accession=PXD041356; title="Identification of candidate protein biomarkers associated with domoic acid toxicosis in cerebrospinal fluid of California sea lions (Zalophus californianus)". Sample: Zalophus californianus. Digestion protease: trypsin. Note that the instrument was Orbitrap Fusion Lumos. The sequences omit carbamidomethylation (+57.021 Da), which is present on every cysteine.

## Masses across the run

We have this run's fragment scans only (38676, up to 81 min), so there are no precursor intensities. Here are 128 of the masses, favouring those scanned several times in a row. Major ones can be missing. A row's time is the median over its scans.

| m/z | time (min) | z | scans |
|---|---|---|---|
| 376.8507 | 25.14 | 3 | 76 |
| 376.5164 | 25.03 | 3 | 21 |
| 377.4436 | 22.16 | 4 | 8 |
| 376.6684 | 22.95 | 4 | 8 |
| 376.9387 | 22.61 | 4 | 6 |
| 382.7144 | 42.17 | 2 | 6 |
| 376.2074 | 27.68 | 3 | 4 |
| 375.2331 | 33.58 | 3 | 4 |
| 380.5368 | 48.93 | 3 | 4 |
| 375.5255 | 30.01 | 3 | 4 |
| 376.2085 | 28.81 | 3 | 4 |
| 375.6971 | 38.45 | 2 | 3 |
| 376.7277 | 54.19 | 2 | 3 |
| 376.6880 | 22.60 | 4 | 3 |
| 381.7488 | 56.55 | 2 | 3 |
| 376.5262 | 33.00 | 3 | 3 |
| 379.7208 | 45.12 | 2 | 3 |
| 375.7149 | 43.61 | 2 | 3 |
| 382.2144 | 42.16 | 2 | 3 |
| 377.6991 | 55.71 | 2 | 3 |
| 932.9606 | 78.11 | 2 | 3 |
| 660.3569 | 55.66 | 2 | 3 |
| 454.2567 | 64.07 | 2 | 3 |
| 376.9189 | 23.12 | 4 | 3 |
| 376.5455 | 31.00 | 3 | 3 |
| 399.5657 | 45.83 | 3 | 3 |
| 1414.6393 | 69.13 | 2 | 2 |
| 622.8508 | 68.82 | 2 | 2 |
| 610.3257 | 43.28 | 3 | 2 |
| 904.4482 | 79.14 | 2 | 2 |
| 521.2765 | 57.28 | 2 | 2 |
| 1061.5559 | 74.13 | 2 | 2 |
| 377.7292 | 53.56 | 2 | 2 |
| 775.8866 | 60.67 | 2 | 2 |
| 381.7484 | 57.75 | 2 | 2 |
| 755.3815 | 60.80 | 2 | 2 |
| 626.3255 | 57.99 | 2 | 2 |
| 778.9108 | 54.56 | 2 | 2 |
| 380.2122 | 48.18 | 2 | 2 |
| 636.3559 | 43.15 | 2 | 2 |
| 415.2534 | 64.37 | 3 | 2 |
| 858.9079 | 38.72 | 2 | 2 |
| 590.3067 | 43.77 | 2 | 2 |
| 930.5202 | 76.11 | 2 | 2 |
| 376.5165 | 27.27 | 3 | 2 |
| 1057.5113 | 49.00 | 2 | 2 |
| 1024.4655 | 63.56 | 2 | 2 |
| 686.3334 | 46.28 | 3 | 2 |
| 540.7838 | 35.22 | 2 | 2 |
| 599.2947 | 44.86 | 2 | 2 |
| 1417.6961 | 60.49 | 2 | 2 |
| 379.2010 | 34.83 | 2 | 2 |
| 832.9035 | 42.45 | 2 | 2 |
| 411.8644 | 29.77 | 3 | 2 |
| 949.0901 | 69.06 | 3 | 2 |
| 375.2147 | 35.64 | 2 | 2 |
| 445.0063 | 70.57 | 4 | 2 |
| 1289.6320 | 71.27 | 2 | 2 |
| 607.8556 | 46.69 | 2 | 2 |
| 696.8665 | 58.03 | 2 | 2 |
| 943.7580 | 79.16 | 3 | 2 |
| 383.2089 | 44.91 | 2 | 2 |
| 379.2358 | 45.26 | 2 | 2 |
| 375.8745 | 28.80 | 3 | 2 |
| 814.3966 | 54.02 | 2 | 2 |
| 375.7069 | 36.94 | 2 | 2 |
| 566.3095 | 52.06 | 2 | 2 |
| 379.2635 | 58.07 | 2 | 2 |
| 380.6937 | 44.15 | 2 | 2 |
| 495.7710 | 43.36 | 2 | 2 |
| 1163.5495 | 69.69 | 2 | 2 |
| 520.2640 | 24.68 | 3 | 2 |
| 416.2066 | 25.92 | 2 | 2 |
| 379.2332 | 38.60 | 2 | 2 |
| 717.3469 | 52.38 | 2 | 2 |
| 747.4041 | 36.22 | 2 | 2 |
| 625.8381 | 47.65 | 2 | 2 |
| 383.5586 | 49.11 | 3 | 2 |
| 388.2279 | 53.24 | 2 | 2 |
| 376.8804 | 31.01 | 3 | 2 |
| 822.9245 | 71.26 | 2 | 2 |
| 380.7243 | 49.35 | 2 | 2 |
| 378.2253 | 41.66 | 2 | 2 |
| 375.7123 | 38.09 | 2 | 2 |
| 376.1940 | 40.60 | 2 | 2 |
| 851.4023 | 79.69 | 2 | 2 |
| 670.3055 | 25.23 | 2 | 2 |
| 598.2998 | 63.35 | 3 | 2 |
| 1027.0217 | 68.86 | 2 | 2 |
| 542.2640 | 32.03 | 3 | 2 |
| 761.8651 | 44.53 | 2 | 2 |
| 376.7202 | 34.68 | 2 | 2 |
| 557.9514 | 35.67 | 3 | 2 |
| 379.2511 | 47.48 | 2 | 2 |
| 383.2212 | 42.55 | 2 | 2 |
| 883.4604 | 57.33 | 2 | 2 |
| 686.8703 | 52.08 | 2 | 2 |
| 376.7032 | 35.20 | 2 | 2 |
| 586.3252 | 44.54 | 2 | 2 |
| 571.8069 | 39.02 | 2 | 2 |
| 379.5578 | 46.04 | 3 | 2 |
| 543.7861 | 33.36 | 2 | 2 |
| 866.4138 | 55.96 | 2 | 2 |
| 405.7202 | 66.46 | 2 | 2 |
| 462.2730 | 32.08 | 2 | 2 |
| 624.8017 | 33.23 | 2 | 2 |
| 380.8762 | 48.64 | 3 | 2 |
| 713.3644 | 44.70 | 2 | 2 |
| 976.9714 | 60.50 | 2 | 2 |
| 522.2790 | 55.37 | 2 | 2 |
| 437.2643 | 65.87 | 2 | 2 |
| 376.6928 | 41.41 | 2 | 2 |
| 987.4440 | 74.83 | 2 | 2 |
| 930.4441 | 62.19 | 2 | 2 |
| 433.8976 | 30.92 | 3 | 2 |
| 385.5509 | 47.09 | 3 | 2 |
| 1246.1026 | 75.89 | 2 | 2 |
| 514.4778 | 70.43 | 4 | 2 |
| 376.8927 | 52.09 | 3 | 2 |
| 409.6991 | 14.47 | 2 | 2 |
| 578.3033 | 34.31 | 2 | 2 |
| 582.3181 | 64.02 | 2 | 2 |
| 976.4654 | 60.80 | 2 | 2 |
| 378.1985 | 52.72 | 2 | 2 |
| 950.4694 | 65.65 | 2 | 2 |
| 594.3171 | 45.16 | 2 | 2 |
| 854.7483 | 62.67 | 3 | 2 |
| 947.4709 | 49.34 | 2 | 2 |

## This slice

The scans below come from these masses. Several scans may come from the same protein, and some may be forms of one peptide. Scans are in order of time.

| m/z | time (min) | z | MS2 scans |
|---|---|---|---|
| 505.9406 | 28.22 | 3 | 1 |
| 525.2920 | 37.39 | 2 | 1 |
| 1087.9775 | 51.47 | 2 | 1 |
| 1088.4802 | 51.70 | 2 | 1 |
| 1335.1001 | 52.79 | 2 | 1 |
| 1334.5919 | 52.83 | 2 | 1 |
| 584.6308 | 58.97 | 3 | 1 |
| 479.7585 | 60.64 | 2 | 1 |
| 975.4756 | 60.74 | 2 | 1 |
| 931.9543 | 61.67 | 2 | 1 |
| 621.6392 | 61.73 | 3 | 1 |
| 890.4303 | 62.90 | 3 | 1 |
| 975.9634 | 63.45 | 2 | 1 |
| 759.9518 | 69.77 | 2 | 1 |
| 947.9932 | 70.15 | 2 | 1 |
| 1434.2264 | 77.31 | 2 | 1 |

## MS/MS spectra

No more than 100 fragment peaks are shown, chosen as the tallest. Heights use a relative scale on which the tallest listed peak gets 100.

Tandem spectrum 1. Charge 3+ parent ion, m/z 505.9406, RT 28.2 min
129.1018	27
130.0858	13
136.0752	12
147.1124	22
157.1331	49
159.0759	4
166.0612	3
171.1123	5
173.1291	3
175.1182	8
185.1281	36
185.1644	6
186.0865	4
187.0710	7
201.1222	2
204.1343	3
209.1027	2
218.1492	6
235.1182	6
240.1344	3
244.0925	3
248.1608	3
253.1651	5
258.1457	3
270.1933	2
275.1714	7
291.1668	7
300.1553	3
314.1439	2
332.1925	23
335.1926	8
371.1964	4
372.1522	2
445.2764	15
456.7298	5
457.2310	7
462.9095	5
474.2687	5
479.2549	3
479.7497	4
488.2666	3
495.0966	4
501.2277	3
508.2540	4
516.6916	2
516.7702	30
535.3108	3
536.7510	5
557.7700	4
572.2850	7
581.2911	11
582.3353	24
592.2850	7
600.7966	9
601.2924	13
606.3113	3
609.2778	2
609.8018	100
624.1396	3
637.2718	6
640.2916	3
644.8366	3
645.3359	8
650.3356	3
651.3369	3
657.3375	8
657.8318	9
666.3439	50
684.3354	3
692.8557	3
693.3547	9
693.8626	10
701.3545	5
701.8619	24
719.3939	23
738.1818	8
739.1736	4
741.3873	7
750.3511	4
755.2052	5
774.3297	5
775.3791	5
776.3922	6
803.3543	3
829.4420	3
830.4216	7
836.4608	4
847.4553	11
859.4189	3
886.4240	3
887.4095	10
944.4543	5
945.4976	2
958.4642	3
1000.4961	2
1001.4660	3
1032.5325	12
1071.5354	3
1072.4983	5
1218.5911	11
Best candidate: LAIGEGQQHHLGGAK
Estimated probability: 0.99
Peak identities:
147.1124  y1
218.1492  y2
275.1714  y3
332.1925  y4
445.2764  y5
582.3353  y6
719.3939  y7
847.4553  y8
1032.5325  y10
516.7702  y10^2+
581.2911  y11^2+
1218.5911  y12
609.8018  y12^2+
666.3439  y13^2+
701.8619  y14^2+
185.1281  b2
1071.5354  b10
129.1018  y1-H2O
130.0858  y1-NH3
201.1222  y2-NH3
258.1457  y3-NH3
830.4216  y8-NH3
479.7497  y9-NH3^2+
508.2540  y10-NH3^2+
572.2850  y11-H2O^2+
600.7966  y12-H2O^2+
601.2924  y12-NH3^2+
657.3375  y13-H2O^2+
657.8318  y13-NH3^2+
692.8557  y14-H2O^2+
693.3547  y14-NH3^2+
157.1331  a2
159.0759  internal-GE-CO
171.1123  internal-IG
186.0865  internal-GQ
187.0710  internal-GE
244.0925  internal-GEG
300.1553  internal-IGE
314.1439  internal-GQQ
372.1522  internal-GEGQ
693.8626  y14-NH3^2+ isotope

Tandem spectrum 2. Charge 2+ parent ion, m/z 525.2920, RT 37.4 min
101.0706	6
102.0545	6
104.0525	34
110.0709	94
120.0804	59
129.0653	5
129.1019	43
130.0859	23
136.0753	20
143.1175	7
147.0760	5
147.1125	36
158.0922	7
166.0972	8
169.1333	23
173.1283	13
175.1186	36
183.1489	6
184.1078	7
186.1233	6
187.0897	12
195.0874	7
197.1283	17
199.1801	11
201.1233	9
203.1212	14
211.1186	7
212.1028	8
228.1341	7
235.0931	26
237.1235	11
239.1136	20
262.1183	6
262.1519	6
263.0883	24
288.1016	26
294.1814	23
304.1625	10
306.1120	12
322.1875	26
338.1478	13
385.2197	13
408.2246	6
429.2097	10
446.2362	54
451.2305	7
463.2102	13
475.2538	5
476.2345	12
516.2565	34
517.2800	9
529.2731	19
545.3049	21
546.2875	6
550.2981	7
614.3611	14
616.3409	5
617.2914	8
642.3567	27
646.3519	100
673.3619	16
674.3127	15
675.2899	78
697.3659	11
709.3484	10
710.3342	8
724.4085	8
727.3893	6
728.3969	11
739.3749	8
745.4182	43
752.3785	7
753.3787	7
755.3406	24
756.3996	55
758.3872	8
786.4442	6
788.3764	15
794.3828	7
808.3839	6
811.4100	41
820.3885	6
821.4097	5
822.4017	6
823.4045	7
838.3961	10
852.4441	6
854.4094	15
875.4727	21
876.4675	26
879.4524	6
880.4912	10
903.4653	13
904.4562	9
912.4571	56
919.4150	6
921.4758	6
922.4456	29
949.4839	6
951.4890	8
Best candidate: RLDGSLNFK
Estimated probability: 0.95
Peak identities:
147.1125  y1
294.1814  y2
408.2246  y3
385.2197  b3
529.2731  b5
642.3567  b6
756.3996  b7
903.4653  b8
129.1019  y1-H2O
130.0859  y1-NH3
739.3749  b7-NH3
614.3611  a6
875.4727  a8
120.0804  imm. F
Apparently also in the isolation window: HTNFVEFR (2+, m/z 525.26): y1 175.1186, b2 239.1136, y2 322.1875, y3 451.2305, y4 550.2981, y5 697.3659, y6 811.4100, y7 912.4571

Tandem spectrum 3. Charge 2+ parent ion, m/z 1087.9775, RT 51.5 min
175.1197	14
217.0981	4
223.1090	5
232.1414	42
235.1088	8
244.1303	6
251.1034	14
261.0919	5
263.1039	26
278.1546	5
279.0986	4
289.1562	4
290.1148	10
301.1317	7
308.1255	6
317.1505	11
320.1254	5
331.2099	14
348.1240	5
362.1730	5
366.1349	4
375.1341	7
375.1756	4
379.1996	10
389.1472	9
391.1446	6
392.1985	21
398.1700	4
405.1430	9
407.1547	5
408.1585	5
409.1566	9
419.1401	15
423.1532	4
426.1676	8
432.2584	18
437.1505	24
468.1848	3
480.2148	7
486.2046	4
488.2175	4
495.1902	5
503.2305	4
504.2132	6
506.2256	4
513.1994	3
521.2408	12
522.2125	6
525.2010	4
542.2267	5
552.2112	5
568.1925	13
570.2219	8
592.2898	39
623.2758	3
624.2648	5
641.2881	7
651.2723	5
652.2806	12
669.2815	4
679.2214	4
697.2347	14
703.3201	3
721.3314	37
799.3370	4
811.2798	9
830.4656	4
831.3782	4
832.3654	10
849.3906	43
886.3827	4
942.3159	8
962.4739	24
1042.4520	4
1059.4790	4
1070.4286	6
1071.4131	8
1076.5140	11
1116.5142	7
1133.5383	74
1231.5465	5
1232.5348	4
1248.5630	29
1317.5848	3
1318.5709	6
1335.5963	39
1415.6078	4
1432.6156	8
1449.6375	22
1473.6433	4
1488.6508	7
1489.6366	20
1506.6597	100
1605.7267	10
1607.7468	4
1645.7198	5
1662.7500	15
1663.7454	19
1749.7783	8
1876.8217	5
Best candidate: FDYSGVGNSDGNLQECTVGR
Estimated probability: 0.99
Peak identities:
175.1197  y1
232.1414  y2
331.2099  y3
432.2584  y4
592.2898  y5
721.3314  y6
849.3906  y7
962.4739  y8
1076.5140  y9
1133.5383  y10
1248.5630  y11
1335.5963  y12
1449.6375  y13
1506.6597  y14
1605.7267  y15
1662.7500  y16
1749.7783  y17
263.1039  b2
426.1676  b3
513.1994  b4
570.2219  b5
669.2815  b6
703.3201  y6-H2O
831.3782  y7-H2O
832.3654  y7-NH3
1059.4790  y9-NH3
1116.5142  y10-NH3
1231.5465  y11-NH3
1317.5848  y12-H2O
1318.5709  y12-NH3
1432.6156  y13-NH3
1488.6508  y14-H2O
1489.6366  y14-NH3
1645.7198  y16-NH3
408.1585  b3-H2O
495.1902  b4-H2O
552.2112  b5-H2O
651.2723  b6-H2O
235.1088  a2
398.1700  a3
542.2267  a5
223.1090  internal-YS-CO
244.1303  internal-SGV
251.1034  internal-YS
279.0986  internal-DY
290.1148  internal-YSG-H2O
308.1255  internal-YSG
423.1532  internal-DYSG
1663.7454  y16 isotope

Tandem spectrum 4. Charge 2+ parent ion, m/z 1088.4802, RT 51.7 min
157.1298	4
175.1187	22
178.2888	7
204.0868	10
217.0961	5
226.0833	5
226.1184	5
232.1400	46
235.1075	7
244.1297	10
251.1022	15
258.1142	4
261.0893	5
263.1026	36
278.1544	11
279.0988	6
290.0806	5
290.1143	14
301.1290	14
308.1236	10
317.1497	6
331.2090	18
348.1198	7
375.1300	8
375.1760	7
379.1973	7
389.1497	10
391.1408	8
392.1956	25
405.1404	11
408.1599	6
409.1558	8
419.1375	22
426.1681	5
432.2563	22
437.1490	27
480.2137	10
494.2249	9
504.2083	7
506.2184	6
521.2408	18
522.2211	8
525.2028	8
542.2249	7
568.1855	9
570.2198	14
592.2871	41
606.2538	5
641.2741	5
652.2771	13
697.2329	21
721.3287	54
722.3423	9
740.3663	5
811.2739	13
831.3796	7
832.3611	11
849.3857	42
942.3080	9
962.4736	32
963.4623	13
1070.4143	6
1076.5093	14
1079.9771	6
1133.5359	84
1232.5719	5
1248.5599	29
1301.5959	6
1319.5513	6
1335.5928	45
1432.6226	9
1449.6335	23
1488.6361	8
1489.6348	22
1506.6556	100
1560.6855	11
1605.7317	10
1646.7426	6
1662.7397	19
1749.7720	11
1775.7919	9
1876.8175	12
Best candidate: FDYSGVGNSDGNLQECTVGR via the M+1 peak
Estimated probability: 0.99
Peak identities:
175.1187  y1
232.1400  y2
331.2090  y3
432.2563  y4
592.2871  y5
721.3287  y6
849.3857  y7
962.4736  y8
1076.5093  y9
1133.5359  y10
1248.5599  y11
1335.5928  y12
1449.6335  y13
1506.6556  y14
1605.7317  y15
1662.7397  y16
1749.7720  y17
263.1026  b2
426.1681  b3
570.2198  b5
831.3796  y7-H2O
832.3611  y7-NH3
1432.6226  y13-NH3
1488.6361  y14-H2O
1489.6348  y14-NH3
408.1599  b3-H2O
235.1075  a2
542.2249  a5
226.1184  internal-SGV-H2O
244.1297  internal-SGV
251.1022  internal-YS
279.0988  internal-DY
290.0806  internal-EC
290.1143  internal-YSG-H2O
308.1236  internal-YSG

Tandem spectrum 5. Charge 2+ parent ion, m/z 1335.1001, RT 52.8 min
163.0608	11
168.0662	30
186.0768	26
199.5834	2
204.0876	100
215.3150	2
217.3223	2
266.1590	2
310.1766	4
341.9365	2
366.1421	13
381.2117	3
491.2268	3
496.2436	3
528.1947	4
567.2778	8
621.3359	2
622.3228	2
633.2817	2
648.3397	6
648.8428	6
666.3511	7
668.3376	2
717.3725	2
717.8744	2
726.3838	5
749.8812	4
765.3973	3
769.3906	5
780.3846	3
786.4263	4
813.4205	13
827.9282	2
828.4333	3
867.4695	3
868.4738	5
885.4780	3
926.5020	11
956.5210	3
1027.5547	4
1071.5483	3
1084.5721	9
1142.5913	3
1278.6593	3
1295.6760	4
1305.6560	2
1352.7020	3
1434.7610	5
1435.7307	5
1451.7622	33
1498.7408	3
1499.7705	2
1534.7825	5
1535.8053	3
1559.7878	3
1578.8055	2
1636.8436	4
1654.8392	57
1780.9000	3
Best candidate: VGPN[Glycan:HexNAc2Hex5]GTLFVADAYK via the M+1 peak
Estimated probability: 0.90
Peak identities:
310.1766  y2
381.2117  y3
496.2436  y4
567.2778  y5
666.3511  y6
813.4205  y7
926.5020  y8
1027.5547  y9
1084.5721  y10
1295.6760  y12
648.3397  y12^2+
1352.7020  y13
786.4263  b8
885.4780  b9
956.5210  b10
1071.5483  b11
1142.5913  b12
1305.6560  b13
1278.6593  y12-NH3
668.3376  y13-NH3^2+
621.3359  b7-H2O
622.3228  b7-NH3
769.3906  b8-NH3
867.4695  b9-H2O
168.0662  HexNAc-2H2O oxonium
186.0768  HexNAc-H2O oxonium
204.0876  HexNAc oxonium
366.1421  HexHexNAc oxonium
528.1947  Hex2HexNAc oxonium
726.3838  Y0^2+
827.9282  Y1^2+
1451.7622  Y0
1654.8392  Y1
648.8428  y12^2+ isotope
828.4333  Y1^2+ isotope
868.4738  b9-H2O isotope

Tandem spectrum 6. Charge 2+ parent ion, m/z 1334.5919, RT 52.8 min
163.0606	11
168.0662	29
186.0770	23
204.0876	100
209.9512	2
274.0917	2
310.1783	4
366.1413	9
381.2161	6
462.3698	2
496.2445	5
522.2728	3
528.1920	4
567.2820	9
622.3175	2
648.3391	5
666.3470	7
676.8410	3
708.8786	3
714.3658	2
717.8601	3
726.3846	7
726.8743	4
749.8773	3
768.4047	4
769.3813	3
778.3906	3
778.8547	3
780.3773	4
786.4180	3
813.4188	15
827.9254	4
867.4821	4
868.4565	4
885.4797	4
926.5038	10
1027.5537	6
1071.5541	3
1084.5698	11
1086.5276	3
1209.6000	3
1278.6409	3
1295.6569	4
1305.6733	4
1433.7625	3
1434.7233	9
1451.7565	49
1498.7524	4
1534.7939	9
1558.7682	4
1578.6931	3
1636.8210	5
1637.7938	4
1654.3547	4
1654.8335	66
Best candidate: VGPN[Glycan:HexNAc2Hex5]GTLFVADAYK
Estimated probability: 0.90
Peak identities:
310.1783  y2
381.2161  y3
496.2445  y4
567.2820  y5
666.3470  y6
813.4188  y7
926.5038  y8
1027.5537  y9
1084.5698  y10
1295.6569  y12
648.3391  y12^2+
676.8410  y13^2+
786.4180  b8
885.4797  b9
1071.5541  b11
1278.6409  y12-NH3
622.3175  b7-NH3
768.4047  b8-H2O
867.4821  b9-H2O
868.4565  b9-NH3
168.0662  HexNAc-2H2O oxonium
186.0770  HexNAc-H2O oxonium
204.0876  HexNAc oxonium
366.1413  HexHexNAc oxonium
528.1920  Hex2HexNAc oxonium
726.3846  Y0^2+
827.9254  Y1^2+
1451.7565  Y0
1654.8335  Y1

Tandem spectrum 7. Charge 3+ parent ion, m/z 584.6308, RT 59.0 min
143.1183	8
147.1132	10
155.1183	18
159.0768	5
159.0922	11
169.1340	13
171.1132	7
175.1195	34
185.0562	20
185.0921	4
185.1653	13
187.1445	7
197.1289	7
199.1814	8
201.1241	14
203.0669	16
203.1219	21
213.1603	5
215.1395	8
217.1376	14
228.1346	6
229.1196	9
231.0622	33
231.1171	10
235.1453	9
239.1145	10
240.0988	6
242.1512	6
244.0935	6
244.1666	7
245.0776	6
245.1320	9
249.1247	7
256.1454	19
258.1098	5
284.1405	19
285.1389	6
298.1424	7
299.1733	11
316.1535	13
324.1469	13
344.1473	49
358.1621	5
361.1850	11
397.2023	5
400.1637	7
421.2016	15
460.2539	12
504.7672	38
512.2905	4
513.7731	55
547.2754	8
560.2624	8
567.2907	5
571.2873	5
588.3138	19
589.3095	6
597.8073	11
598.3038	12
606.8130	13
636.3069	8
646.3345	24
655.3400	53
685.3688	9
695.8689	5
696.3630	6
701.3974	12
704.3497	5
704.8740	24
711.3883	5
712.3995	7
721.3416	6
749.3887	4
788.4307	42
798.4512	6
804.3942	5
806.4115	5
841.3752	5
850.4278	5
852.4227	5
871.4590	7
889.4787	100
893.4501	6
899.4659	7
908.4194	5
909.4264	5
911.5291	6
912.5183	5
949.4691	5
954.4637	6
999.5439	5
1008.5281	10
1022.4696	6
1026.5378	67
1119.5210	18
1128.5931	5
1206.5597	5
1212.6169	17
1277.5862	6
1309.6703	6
Best candidate: DDIVPWHTSIQVADR
Estimated probability: 0.99
Peak identities:
175.1195  y1
361.1850  y3
460.2539  y4
588.3138  y5
701.3974  y6
788.4307  y7
889.4787  y8
1026.5378  y9
513.7731  y9^2+
1212.6169  y10
606.8130  y10^2+
1309.6703  y11
655.3400  y11^2+
704.8740  y12^2+
231.0622  b2
344.1473  b3
571.2873  y5-NH3
1008.5281  y9-H2O
504.7672  y9-H2O^2+
597.8073  y10-H2O^2+
598.3038  y10-NH3^2+
646.3345  y11-H2O^2+
695.8689  y12-H2O^2+
203.0669  a2
316.1535  a3
143.1183  internal-VA-CO
169.1340  internal-VP-CO
171.1132  internal-VA
185.1653  internal-IV-CO
197.1289  internal-VP
201.1241  internal-SI
213.1603  internal-IV
228.1346  internal-QV
229.1196  internal-DI
239.1145  internal-HT
242.1512  internal-IQ
256.1454  internal-PW-CO
284.1405  internal-PW
299.1733  internal-QVA
324.1469  internal-WH
421.2016  internal-PWH
159.0922  imm. W

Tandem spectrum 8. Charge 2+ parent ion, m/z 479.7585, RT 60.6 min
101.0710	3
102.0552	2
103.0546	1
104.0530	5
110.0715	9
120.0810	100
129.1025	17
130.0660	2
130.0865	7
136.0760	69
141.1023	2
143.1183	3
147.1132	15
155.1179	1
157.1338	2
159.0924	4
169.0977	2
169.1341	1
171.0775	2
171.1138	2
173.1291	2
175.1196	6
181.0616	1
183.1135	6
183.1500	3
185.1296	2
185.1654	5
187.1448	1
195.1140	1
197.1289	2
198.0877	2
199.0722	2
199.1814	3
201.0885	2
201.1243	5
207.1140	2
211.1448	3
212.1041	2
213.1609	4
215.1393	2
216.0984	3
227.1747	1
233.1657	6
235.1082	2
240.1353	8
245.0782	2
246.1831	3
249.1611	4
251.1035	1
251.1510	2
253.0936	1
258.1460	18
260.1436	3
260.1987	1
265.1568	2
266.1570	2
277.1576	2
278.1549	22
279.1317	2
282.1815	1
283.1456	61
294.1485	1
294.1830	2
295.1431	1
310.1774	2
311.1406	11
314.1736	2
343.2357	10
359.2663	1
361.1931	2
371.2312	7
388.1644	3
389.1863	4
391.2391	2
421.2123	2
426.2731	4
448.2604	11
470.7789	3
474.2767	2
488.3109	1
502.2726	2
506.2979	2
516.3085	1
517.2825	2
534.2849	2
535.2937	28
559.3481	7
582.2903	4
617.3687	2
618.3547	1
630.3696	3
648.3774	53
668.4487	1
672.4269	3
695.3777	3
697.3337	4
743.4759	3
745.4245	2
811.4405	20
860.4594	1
Best candidate: FYLSGLMK
Estimated probability: 0.99
Peak identities:
147.1132  y1
278.1549  y2
391.2391  y3
448.2604  y4
535.2937  y5
648.3774  y6
811.4405  y7
311.1406  b2
129.1025  y1-H2O
130.0865  y1-NH3
260.1436  y2-H2O
517.2825  y5-H2O
630.3696  y6-H2O
283.1456  a2
143.1183  internal-GL-CO
171.1138  internal-GL
173.1291  internal-LS-CO
183.1135  internal-LS-H2O
201.1243  internal-LS
240.1353  internal-LSG-H2O
249.1611  internal-YL-CO
258.1460  internal-LSG
277.1576  internal-YL
371.2312  internal-LSGL
389.1863  internal-SGLM
421.2123  internal-YLSG
104.0530  imm. M
120.0810  imm. F
136.0760  imm. Y

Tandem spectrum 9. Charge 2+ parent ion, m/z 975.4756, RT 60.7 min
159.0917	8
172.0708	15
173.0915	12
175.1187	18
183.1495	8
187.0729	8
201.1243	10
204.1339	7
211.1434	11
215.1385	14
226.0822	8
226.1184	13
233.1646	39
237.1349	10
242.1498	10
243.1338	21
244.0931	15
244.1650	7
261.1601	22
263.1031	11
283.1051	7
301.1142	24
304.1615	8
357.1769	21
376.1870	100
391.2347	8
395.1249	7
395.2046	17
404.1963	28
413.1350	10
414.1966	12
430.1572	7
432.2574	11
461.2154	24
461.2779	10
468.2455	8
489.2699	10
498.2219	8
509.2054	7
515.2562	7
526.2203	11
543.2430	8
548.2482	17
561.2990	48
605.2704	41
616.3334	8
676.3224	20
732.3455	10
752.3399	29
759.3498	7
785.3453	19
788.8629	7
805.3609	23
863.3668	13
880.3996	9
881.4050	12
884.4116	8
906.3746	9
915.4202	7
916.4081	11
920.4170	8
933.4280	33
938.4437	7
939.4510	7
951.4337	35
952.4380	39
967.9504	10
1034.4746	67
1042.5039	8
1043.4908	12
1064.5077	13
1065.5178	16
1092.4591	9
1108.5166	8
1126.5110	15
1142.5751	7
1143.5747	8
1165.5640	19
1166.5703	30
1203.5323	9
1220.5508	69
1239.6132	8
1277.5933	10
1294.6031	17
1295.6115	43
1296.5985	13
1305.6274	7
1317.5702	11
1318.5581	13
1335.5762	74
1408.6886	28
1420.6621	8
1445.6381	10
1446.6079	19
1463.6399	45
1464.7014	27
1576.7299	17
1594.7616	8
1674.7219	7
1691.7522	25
Best candidate: LENGEIETIAQFGSGPCK
Estimated probability: 0.90
Peak identities:
404.1963  y3
461.2154  y4
548.2482  y5
605.2704  y6
752.3399  y7
880.3996  y8
951.4337  y9
1064.5077  y10
1165.5640  y11
1294.6031  y12
243.1338  b2
357.1769  b3
414.1966  b4
543.2430  b5
863.3668  y8-NH3
933.4280  y9-H2O
1277.5933  y12-NH3
1576.7299  y15-NH3
788.8629  y15-NH3^2+
526.2203  b5-NH3
215.1385  a2
283.1051  internal-ENG-H2O
301.1142  internal-ENG
430.1572  internal-ENGE
952.4380  y9 isotope
1065.5178  y10 isotope
Apparently also in the isolation window: IFDLQDWTQEDEREK (2+, m/z 976.46): b2 261.1601, b3 376.1870, y3 432.2574, b4 489.2699, y4 561.2990, y5 676.3224, y8 1034.4746, y9 1220.5508, y10 1335.5762, y11 1463.6399, y13 1691.7522

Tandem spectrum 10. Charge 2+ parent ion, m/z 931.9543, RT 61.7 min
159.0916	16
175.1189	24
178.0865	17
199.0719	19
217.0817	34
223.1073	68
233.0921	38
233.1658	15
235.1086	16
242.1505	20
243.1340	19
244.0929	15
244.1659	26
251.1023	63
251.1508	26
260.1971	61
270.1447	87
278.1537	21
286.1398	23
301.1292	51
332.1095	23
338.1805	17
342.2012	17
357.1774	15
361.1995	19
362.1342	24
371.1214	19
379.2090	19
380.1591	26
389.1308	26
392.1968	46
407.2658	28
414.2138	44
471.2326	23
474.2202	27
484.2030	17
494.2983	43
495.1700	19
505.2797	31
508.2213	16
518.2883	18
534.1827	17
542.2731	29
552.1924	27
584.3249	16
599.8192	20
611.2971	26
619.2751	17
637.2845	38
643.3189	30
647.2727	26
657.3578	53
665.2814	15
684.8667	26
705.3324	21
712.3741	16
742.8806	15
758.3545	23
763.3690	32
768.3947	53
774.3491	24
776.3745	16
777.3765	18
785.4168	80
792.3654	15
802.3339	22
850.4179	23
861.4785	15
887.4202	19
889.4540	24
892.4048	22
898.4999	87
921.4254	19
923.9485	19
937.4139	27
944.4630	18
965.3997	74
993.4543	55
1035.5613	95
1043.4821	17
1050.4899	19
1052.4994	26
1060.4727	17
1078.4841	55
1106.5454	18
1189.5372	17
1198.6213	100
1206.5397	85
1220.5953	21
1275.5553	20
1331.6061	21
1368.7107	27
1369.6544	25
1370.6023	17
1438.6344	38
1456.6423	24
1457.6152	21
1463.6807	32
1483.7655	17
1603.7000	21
Best candidate: YSEDGIYHIQYSFIK
Estimated probability: 0.99
Peak identities:
260.1971  y2
407.2658  y3
494.2983  y4
657.3578  y5
785.4168  y6
898.4999  y7
1035.5613  y8
518.2883  y8^2+
1198.6213  y9
599.8192  y9^2+
1368.7107  y11
684.8667  y11^2+
1483.7655  y12
850.4179  y14^2+
251.1023  b2
495.1700  b4
552.1924  b5
665.2814  b6
965.3997  b8
1078.4841  b9
1206.5397  b10
1456.6423  b12
1603.7000  b13
768.3947  y6-NH3
233.0921  b2-H2O
362.1342  b3-H2O
534.1827  b5-H2O
647.2727  b6-H2O
1060.4727  b9-H2O
1438.6344  b12-H2O
223.1073  a2
637.2845  a6
1050.4899  a9
199.0719  internal-SE-H2O
217.0817  internal-SE
235.1086  internal-SF
242.1505  internal-IQ
251.1508  internal-HI
286.1398  internal-DGI
301.1292  internal-YH
332.1095  internal-SED
379.2090  internal-HIQ
389.1308  internal-SEDG
414.2138  internal-IYH
471.2326  internal-GIYH
542.2731  internal-YHIQ

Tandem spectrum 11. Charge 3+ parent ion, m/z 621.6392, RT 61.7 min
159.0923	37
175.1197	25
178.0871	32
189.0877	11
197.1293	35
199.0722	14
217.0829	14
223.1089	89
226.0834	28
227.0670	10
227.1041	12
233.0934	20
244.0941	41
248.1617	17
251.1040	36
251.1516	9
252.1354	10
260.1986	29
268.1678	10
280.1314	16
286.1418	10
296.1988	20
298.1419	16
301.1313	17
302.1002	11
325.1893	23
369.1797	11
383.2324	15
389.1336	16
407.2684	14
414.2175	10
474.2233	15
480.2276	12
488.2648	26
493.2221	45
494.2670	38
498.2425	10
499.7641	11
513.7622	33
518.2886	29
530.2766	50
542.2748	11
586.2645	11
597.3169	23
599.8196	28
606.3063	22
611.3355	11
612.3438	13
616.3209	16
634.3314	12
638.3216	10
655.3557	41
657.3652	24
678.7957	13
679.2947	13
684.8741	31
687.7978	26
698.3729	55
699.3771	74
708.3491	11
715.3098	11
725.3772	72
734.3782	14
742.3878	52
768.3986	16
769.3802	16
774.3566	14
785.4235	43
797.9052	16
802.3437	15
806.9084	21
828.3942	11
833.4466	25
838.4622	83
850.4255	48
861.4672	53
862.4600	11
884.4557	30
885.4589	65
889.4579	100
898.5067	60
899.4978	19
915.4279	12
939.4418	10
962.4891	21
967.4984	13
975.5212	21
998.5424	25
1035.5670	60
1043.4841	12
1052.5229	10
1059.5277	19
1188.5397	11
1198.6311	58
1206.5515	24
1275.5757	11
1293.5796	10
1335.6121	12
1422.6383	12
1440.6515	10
The same neutral mass as scan 10, at another charge and at about the same time. Shared peaks include that scan's y6, y7, y8, y8^2+, y9, y9^2+, y11^2+ and y14^2+.
Best candidate: YSEDGIYHIQYSFIK
Estimated probability: 0.99
Peak identities:
260.1986  y2
407.2684  y3
657.3652  y5
785.4235  y6
898.5067  y7
1035.5670  y8
518.2886  y8^2+
1198.6311  y9
599.8196  y9^2+
684.8741  y11^2+
742.3878  y12^2+
806.9084  y13^2+
850.4255  y14^2+
251.1040  b2
1206.5515  b10
768.3986  y6-NH3
797.9052  y13-H2O^2+
233.0934  b2-H2O
1188.5397  b10-H2O
223.1089  a2
286.1418  internal-DGI
302.1002  internal-EDG
389.1336  internal-SEDG
414.2175  internal-IYH
542.2748  internal-YHIQ

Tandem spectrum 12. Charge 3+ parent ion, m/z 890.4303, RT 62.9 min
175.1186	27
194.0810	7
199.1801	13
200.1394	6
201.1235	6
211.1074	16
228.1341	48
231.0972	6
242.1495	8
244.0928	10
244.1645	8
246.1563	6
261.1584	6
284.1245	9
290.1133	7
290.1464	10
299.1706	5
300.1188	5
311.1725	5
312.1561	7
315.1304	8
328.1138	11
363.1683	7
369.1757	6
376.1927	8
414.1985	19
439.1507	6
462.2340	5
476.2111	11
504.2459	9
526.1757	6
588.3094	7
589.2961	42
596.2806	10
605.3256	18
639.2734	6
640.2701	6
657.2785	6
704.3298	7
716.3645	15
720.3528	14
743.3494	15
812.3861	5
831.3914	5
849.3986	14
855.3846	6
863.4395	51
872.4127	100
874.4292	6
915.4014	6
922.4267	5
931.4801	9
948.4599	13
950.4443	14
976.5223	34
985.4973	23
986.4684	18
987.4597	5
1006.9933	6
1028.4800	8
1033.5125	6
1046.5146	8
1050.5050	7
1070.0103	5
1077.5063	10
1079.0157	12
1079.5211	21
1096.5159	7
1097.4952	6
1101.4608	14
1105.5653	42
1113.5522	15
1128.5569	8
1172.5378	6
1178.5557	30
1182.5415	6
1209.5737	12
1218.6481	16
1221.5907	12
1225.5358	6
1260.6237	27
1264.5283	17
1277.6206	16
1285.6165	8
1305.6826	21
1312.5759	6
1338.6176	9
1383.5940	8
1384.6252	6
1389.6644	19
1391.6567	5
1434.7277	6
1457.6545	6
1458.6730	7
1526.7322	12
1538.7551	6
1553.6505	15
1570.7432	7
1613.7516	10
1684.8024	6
Best candidate: VQADVGSIGGTASHEFQLPADIGEDR
Estimated probability: 0.99
Peak identities:
175.1186  y1
290.1464  y2
476.2111  y4
589.2961  y5
704.3298  y6
872.4127  y8
1113.5522  y10
1260.6237  y11
1389.6644  y12
1526.7322  y13
1613.7516  y14
950.4443  y18^2+
1006.9933  y19^2+
1050.5050  y20^2+
1079.0157  y21^2+
1128.5569  y22^2+
1221.5907  y24^2+
1285.6165  y25^2+
228.1341  b2
299.1706  b3
414.1985  b4
985.4973  b11
1684.8024  b17
855.3846  y8-NH3
1096.5159  y10-NH3
1070.0103  y21-H2O^2+
211.1074  b2-NH3
1391.6567  b15-H2O
200.1394  a2
284.1245  internal-PAD
315.1304  internal-QAD
1079.5211  y21^2+ isotope

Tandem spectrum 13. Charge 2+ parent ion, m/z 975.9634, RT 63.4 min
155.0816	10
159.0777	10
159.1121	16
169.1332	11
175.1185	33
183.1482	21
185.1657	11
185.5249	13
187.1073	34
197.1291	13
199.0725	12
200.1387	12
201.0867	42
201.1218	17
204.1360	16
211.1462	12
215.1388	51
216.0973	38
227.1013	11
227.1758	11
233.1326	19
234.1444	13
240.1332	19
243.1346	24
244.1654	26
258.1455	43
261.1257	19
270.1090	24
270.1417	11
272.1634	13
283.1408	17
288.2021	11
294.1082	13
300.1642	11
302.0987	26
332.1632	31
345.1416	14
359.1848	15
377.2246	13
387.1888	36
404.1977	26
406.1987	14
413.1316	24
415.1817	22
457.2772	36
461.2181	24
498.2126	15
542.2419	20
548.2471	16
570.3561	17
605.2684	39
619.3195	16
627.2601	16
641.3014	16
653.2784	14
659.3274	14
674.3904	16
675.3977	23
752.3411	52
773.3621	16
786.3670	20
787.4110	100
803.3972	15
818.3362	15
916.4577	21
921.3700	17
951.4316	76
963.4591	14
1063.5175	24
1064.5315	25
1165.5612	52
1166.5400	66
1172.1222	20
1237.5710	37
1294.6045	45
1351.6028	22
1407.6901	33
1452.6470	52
Against scan 9, this peptide measures about 0.98 Da heavier. Shared peaks include that scan's y4, y5, y6, y7, y9, y10, y11 and y12. Moved by the same mass: that scan's b4 to 415.1817.
Best candidate: LEN[Deamidated]GEIETIAQFGSGPCK
Estimated probability: 0.90
Peak identities:
404.1977  y3
461.2181  y4
548.2471  y5
605.2684  y6
752.3411  y7
951.4316  y9
1064.5315  y10
1165.5612  y11
1294.6045  y12
1407.6901  y13
243.1346  b2
415.1817  b4
215.1388  a2
387.1888  a4
302.0987  internal-EN[Deamidated]G

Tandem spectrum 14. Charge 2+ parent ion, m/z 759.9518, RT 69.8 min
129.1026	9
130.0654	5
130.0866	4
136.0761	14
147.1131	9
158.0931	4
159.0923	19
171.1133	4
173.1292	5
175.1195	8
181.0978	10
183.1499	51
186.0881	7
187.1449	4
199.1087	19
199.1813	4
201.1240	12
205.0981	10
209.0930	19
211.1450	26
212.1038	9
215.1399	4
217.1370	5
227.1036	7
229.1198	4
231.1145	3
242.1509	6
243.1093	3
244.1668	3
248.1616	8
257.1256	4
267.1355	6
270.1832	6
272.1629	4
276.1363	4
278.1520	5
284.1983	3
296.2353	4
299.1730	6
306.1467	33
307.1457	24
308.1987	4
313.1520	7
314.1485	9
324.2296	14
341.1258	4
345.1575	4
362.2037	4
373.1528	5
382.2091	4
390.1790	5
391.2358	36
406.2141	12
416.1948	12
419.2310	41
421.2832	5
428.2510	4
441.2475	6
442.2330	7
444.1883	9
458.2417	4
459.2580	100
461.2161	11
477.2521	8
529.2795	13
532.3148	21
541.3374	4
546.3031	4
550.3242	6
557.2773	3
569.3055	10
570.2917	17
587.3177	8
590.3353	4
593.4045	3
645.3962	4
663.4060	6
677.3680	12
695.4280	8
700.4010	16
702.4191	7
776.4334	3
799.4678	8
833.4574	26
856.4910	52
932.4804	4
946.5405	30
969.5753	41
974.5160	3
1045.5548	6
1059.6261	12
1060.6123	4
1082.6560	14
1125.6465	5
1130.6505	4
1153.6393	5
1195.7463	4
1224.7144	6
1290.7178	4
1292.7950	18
Best candidate: EPPLLLGVLQPNTK
Estimated probability: 0.99
Peak identities:
147.1131  y1
248.1616  y2
362.2037  y3
459.2580  y4
587.3177  y5
700.4010  y6
799.4678  y7
856.4910  y8
969.5753  y9
1082.6560  y10
1195.7463  y11
1292.7950  y12
695.4280  y13^2+
227.1036  b2
550.3242  b5
663.4060  b6
129.1026  y1-H2O
130.0866  y1-NH3
441.2475  y4-H2O
442.2330  y4-NH3
569.3055  y5-H2O
570.2917  y5-NH3
391.2358  y7-H2O^2+
209.0930  b2-H2O
306.1467  b3-H2O
419.2310  b4-H2O
532.3148  b5-H2O
645.3962  b6-H2O
702.4191  b7-H2O
199.1087  a2
171.1133  internal-LG
183.1499  internal-PL-CO
211.1450  internal-PL
212.1038  internal-PN
242.1509  internal-LQ
270.1832  internal-LGV
284.1983  internal-LLG
308.1987  internal-PPL
313.1520  internal-PNT
324.2296  internal-PLL
421.2832  internal-PPLL
593.4045  internal-PLLLGV

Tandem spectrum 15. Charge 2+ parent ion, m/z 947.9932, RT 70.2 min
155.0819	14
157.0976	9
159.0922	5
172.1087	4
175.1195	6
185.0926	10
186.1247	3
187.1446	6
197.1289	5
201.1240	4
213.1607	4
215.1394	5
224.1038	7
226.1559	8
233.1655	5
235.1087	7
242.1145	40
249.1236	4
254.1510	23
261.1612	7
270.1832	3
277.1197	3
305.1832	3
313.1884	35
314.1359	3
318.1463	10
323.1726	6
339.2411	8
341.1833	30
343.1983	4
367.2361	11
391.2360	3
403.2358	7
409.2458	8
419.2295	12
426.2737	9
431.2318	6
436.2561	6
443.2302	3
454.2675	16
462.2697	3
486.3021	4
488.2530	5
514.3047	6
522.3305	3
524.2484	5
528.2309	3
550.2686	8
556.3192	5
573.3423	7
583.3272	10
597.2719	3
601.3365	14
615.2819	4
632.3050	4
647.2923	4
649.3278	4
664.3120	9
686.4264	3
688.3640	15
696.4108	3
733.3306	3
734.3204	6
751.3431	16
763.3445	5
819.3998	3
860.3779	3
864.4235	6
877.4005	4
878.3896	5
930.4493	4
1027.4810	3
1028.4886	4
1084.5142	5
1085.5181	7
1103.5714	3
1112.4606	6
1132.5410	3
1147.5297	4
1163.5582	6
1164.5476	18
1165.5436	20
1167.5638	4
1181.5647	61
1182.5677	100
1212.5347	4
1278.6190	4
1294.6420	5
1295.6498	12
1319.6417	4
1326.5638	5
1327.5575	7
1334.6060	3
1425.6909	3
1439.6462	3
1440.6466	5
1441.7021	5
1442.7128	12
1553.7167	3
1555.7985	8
Best candidate: SPGVIFIPGYISNMNGTK
Estimated probability: 0.99
Peak identities:
305.1832  y3
419.2295  y4
550.2686  y5
664.3120  y6
751.3431  y7
864.4235  y8
1084.5142  y10
1181.5647  y11
1294.6420  y12
185.0926  b2
242.1145  b3
341.1833  b4
454.2675  b5
601.3365  b6
733.3306  y7-H2O
734.3204  y7-NH3
1163.5582  y11-H2O
1164.5476  y11-NH3
224.1038  b3-H2O
323.1726  b4-H2O
436.2561  b5-H2O
583.3272  b6-H2O
696.4108  b7-H2O
157.0976  a2
313.1884  a4
426.2737  a5
573.3423  a6
254.1510  internal-PGV
270.1832  internal-GVI
318.1463  internal-PGY
367.2361  internal-PGVI
431.2318  internal-IPGY
514.3047  internal-PGVIF
632.3050  internal-PGYISN
1165.5436  y11-NH3 isotope

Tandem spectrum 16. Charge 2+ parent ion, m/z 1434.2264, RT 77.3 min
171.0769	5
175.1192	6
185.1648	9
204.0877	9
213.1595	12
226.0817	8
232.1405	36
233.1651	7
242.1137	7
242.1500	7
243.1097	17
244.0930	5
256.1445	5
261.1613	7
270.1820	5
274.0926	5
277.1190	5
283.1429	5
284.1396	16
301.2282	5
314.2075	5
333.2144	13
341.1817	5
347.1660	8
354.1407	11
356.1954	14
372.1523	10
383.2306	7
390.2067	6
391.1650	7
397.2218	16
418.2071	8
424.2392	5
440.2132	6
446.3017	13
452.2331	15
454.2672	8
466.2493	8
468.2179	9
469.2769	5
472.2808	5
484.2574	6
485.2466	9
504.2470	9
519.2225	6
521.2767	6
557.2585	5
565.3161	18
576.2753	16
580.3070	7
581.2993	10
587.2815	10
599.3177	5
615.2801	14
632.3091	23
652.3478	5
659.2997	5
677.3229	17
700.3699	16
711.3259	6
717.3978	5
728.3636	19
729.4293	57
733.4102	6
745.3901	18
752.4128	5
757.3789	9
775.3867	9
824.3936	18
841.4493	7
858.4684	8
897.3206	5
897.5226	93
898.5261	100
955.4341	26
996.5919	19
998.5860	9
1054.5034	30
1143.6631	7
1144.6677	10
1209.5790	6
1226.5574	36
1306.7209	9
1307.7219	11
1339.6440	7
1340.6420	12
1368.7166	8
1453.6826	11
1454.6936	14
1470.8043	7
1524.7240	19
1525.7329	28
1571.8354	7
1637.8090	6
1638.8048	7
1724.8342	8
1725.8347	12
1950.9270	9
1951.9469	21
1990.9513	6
Best candidate: LFENQLIGPESIANIGDVMFTGTADGR via the M+2 peak
Estimated probability: 0.90
Peak identities:
175.1192  y1
232.1405  y2
347.1660  y3
418.2071  y4
576.2753  y6
677.3229  y7
824.3936  y8
955.4341  y9
1054.5034  y10
1226.5574  y12
1339.6440  y13
1453.6826  y14
1524.7240  y15
1637.8090  y16
1724.8342  y17
1950.9270  y19
261.1613  b2
390.2067  b3
504.2470  b4
632.3091  b5
745.3901  b6
858.4684  b7
1990.9513  y20-NH3
615.2801  b5-NH3
728.3636  b6-NH3
841.4493  b7-NH3
233.1651  a2
717.3978  a6
244.0930  internal-ADG
354.1407  internal-ENQ-H2O
356.1954  internal-NQL
372.1523  internal-ENQ
391.1650  internal-FEN
469.2769  internal-NQLI
519.2225  internal-FENQ
1340.6420  y13 isotope
1454.6936  y14 isotope
1525.7329  y15 isotope
1638.8048  y16 isotope
1725.8347  y17 isotope
1951.9469  y19 isotope

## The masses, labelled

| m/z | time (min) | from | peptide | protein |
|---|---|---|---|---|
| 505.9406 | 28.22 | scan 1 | LAIGEGQQHHLGGAK | FGG |
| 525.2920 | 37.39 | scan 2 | RLDGSLNFK | FGG |
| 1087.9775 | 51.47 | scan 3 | FDYSGVGNSDGNLQECTVGR | ABHD10 |
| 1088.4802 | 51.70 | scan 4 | FDYSGVGNSDGNLQECTVGR via the M+1 peak | ABHD10 |
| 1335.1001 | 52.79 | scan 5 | VGPN[Glycan:HexNAc2Hex5]GTLFVADAYK via the M+1 peak | Adipocyte plasma membrane-associated protein (A0A6J2F7T1) |
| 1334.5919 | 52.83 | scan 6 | VGPN[Glycan:HexNAc2Hex5]GTLFVADAYK | Adipocyte plasma membrane-associated protein (A0A6J2F7T1) |
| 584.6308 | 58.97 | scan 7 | DDIVPWHTSIQVADR | ABHD10 |
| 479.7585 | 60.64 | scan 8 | FYLSGLMK | Adipocyte plasma membrane-associated protein (A0A6J2F7T1) |
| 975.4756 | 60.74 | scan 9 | LENGEIETIAQFGSGPCK | Adipocyte plasma membrane-associated protein (A0A6J2F7T1) |
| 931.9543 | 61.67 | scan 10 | YSEDGIYHIQYSFIK | ABHD10 |
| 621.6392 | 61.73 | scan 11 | YSEDGIYHIQYSFIK | ABHD10 |
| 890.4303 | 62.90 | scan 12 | VQADVGSIGGTASHEFQLPADIGEDR | PARS2 |
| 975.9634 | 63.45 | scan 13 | LEN[Deamidated]GEIETIAQFGSGPCK | Adipocyte plasma membrane-associated protein (A0A6J2F7T1) |
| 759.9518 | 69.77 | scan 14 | EPPLLLGVLQPNTK | Adipocyte plasma membrane-associated protein (A0A6J2F7T1) |
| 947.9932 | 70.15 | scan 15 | SPGVIFIPGYISNMNGTK | ABHD10 |
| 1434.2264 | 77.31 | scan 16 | LFENQLIGPESIANIGDVMFTGTADGR via the M+2 peak | Adipocyte plasma membrane-associated protein (A0A6J2F7T1) |

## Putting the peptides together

- Scans 1 and 2: 2 peptides of Fibrinogen gamma chain (FGG, A0A6J2DFB1). These scans cover residues 223-231 and 418-432 of its 445 residues.
- Scans 3, 4, 7, 10, 11 and 15: 4 peptides of Palmitoyl-protein thioesterase ABHD10, mitochondrial (ABHD10, A0A6J2CES6). These scans cover residues 74-91, 109-128, 208-222 and 248-262 of its 305 residues.
- Scans 5, 6, 8, 9, 13, 14 and 16: 5 peptides of Adipocyte plasma membrane-associated protein (LOC113937391, A0A6J2F7T1). These scans cover residues 73-86, 93-119, 123-140, 156-169 and 283-290 of its 415 residues.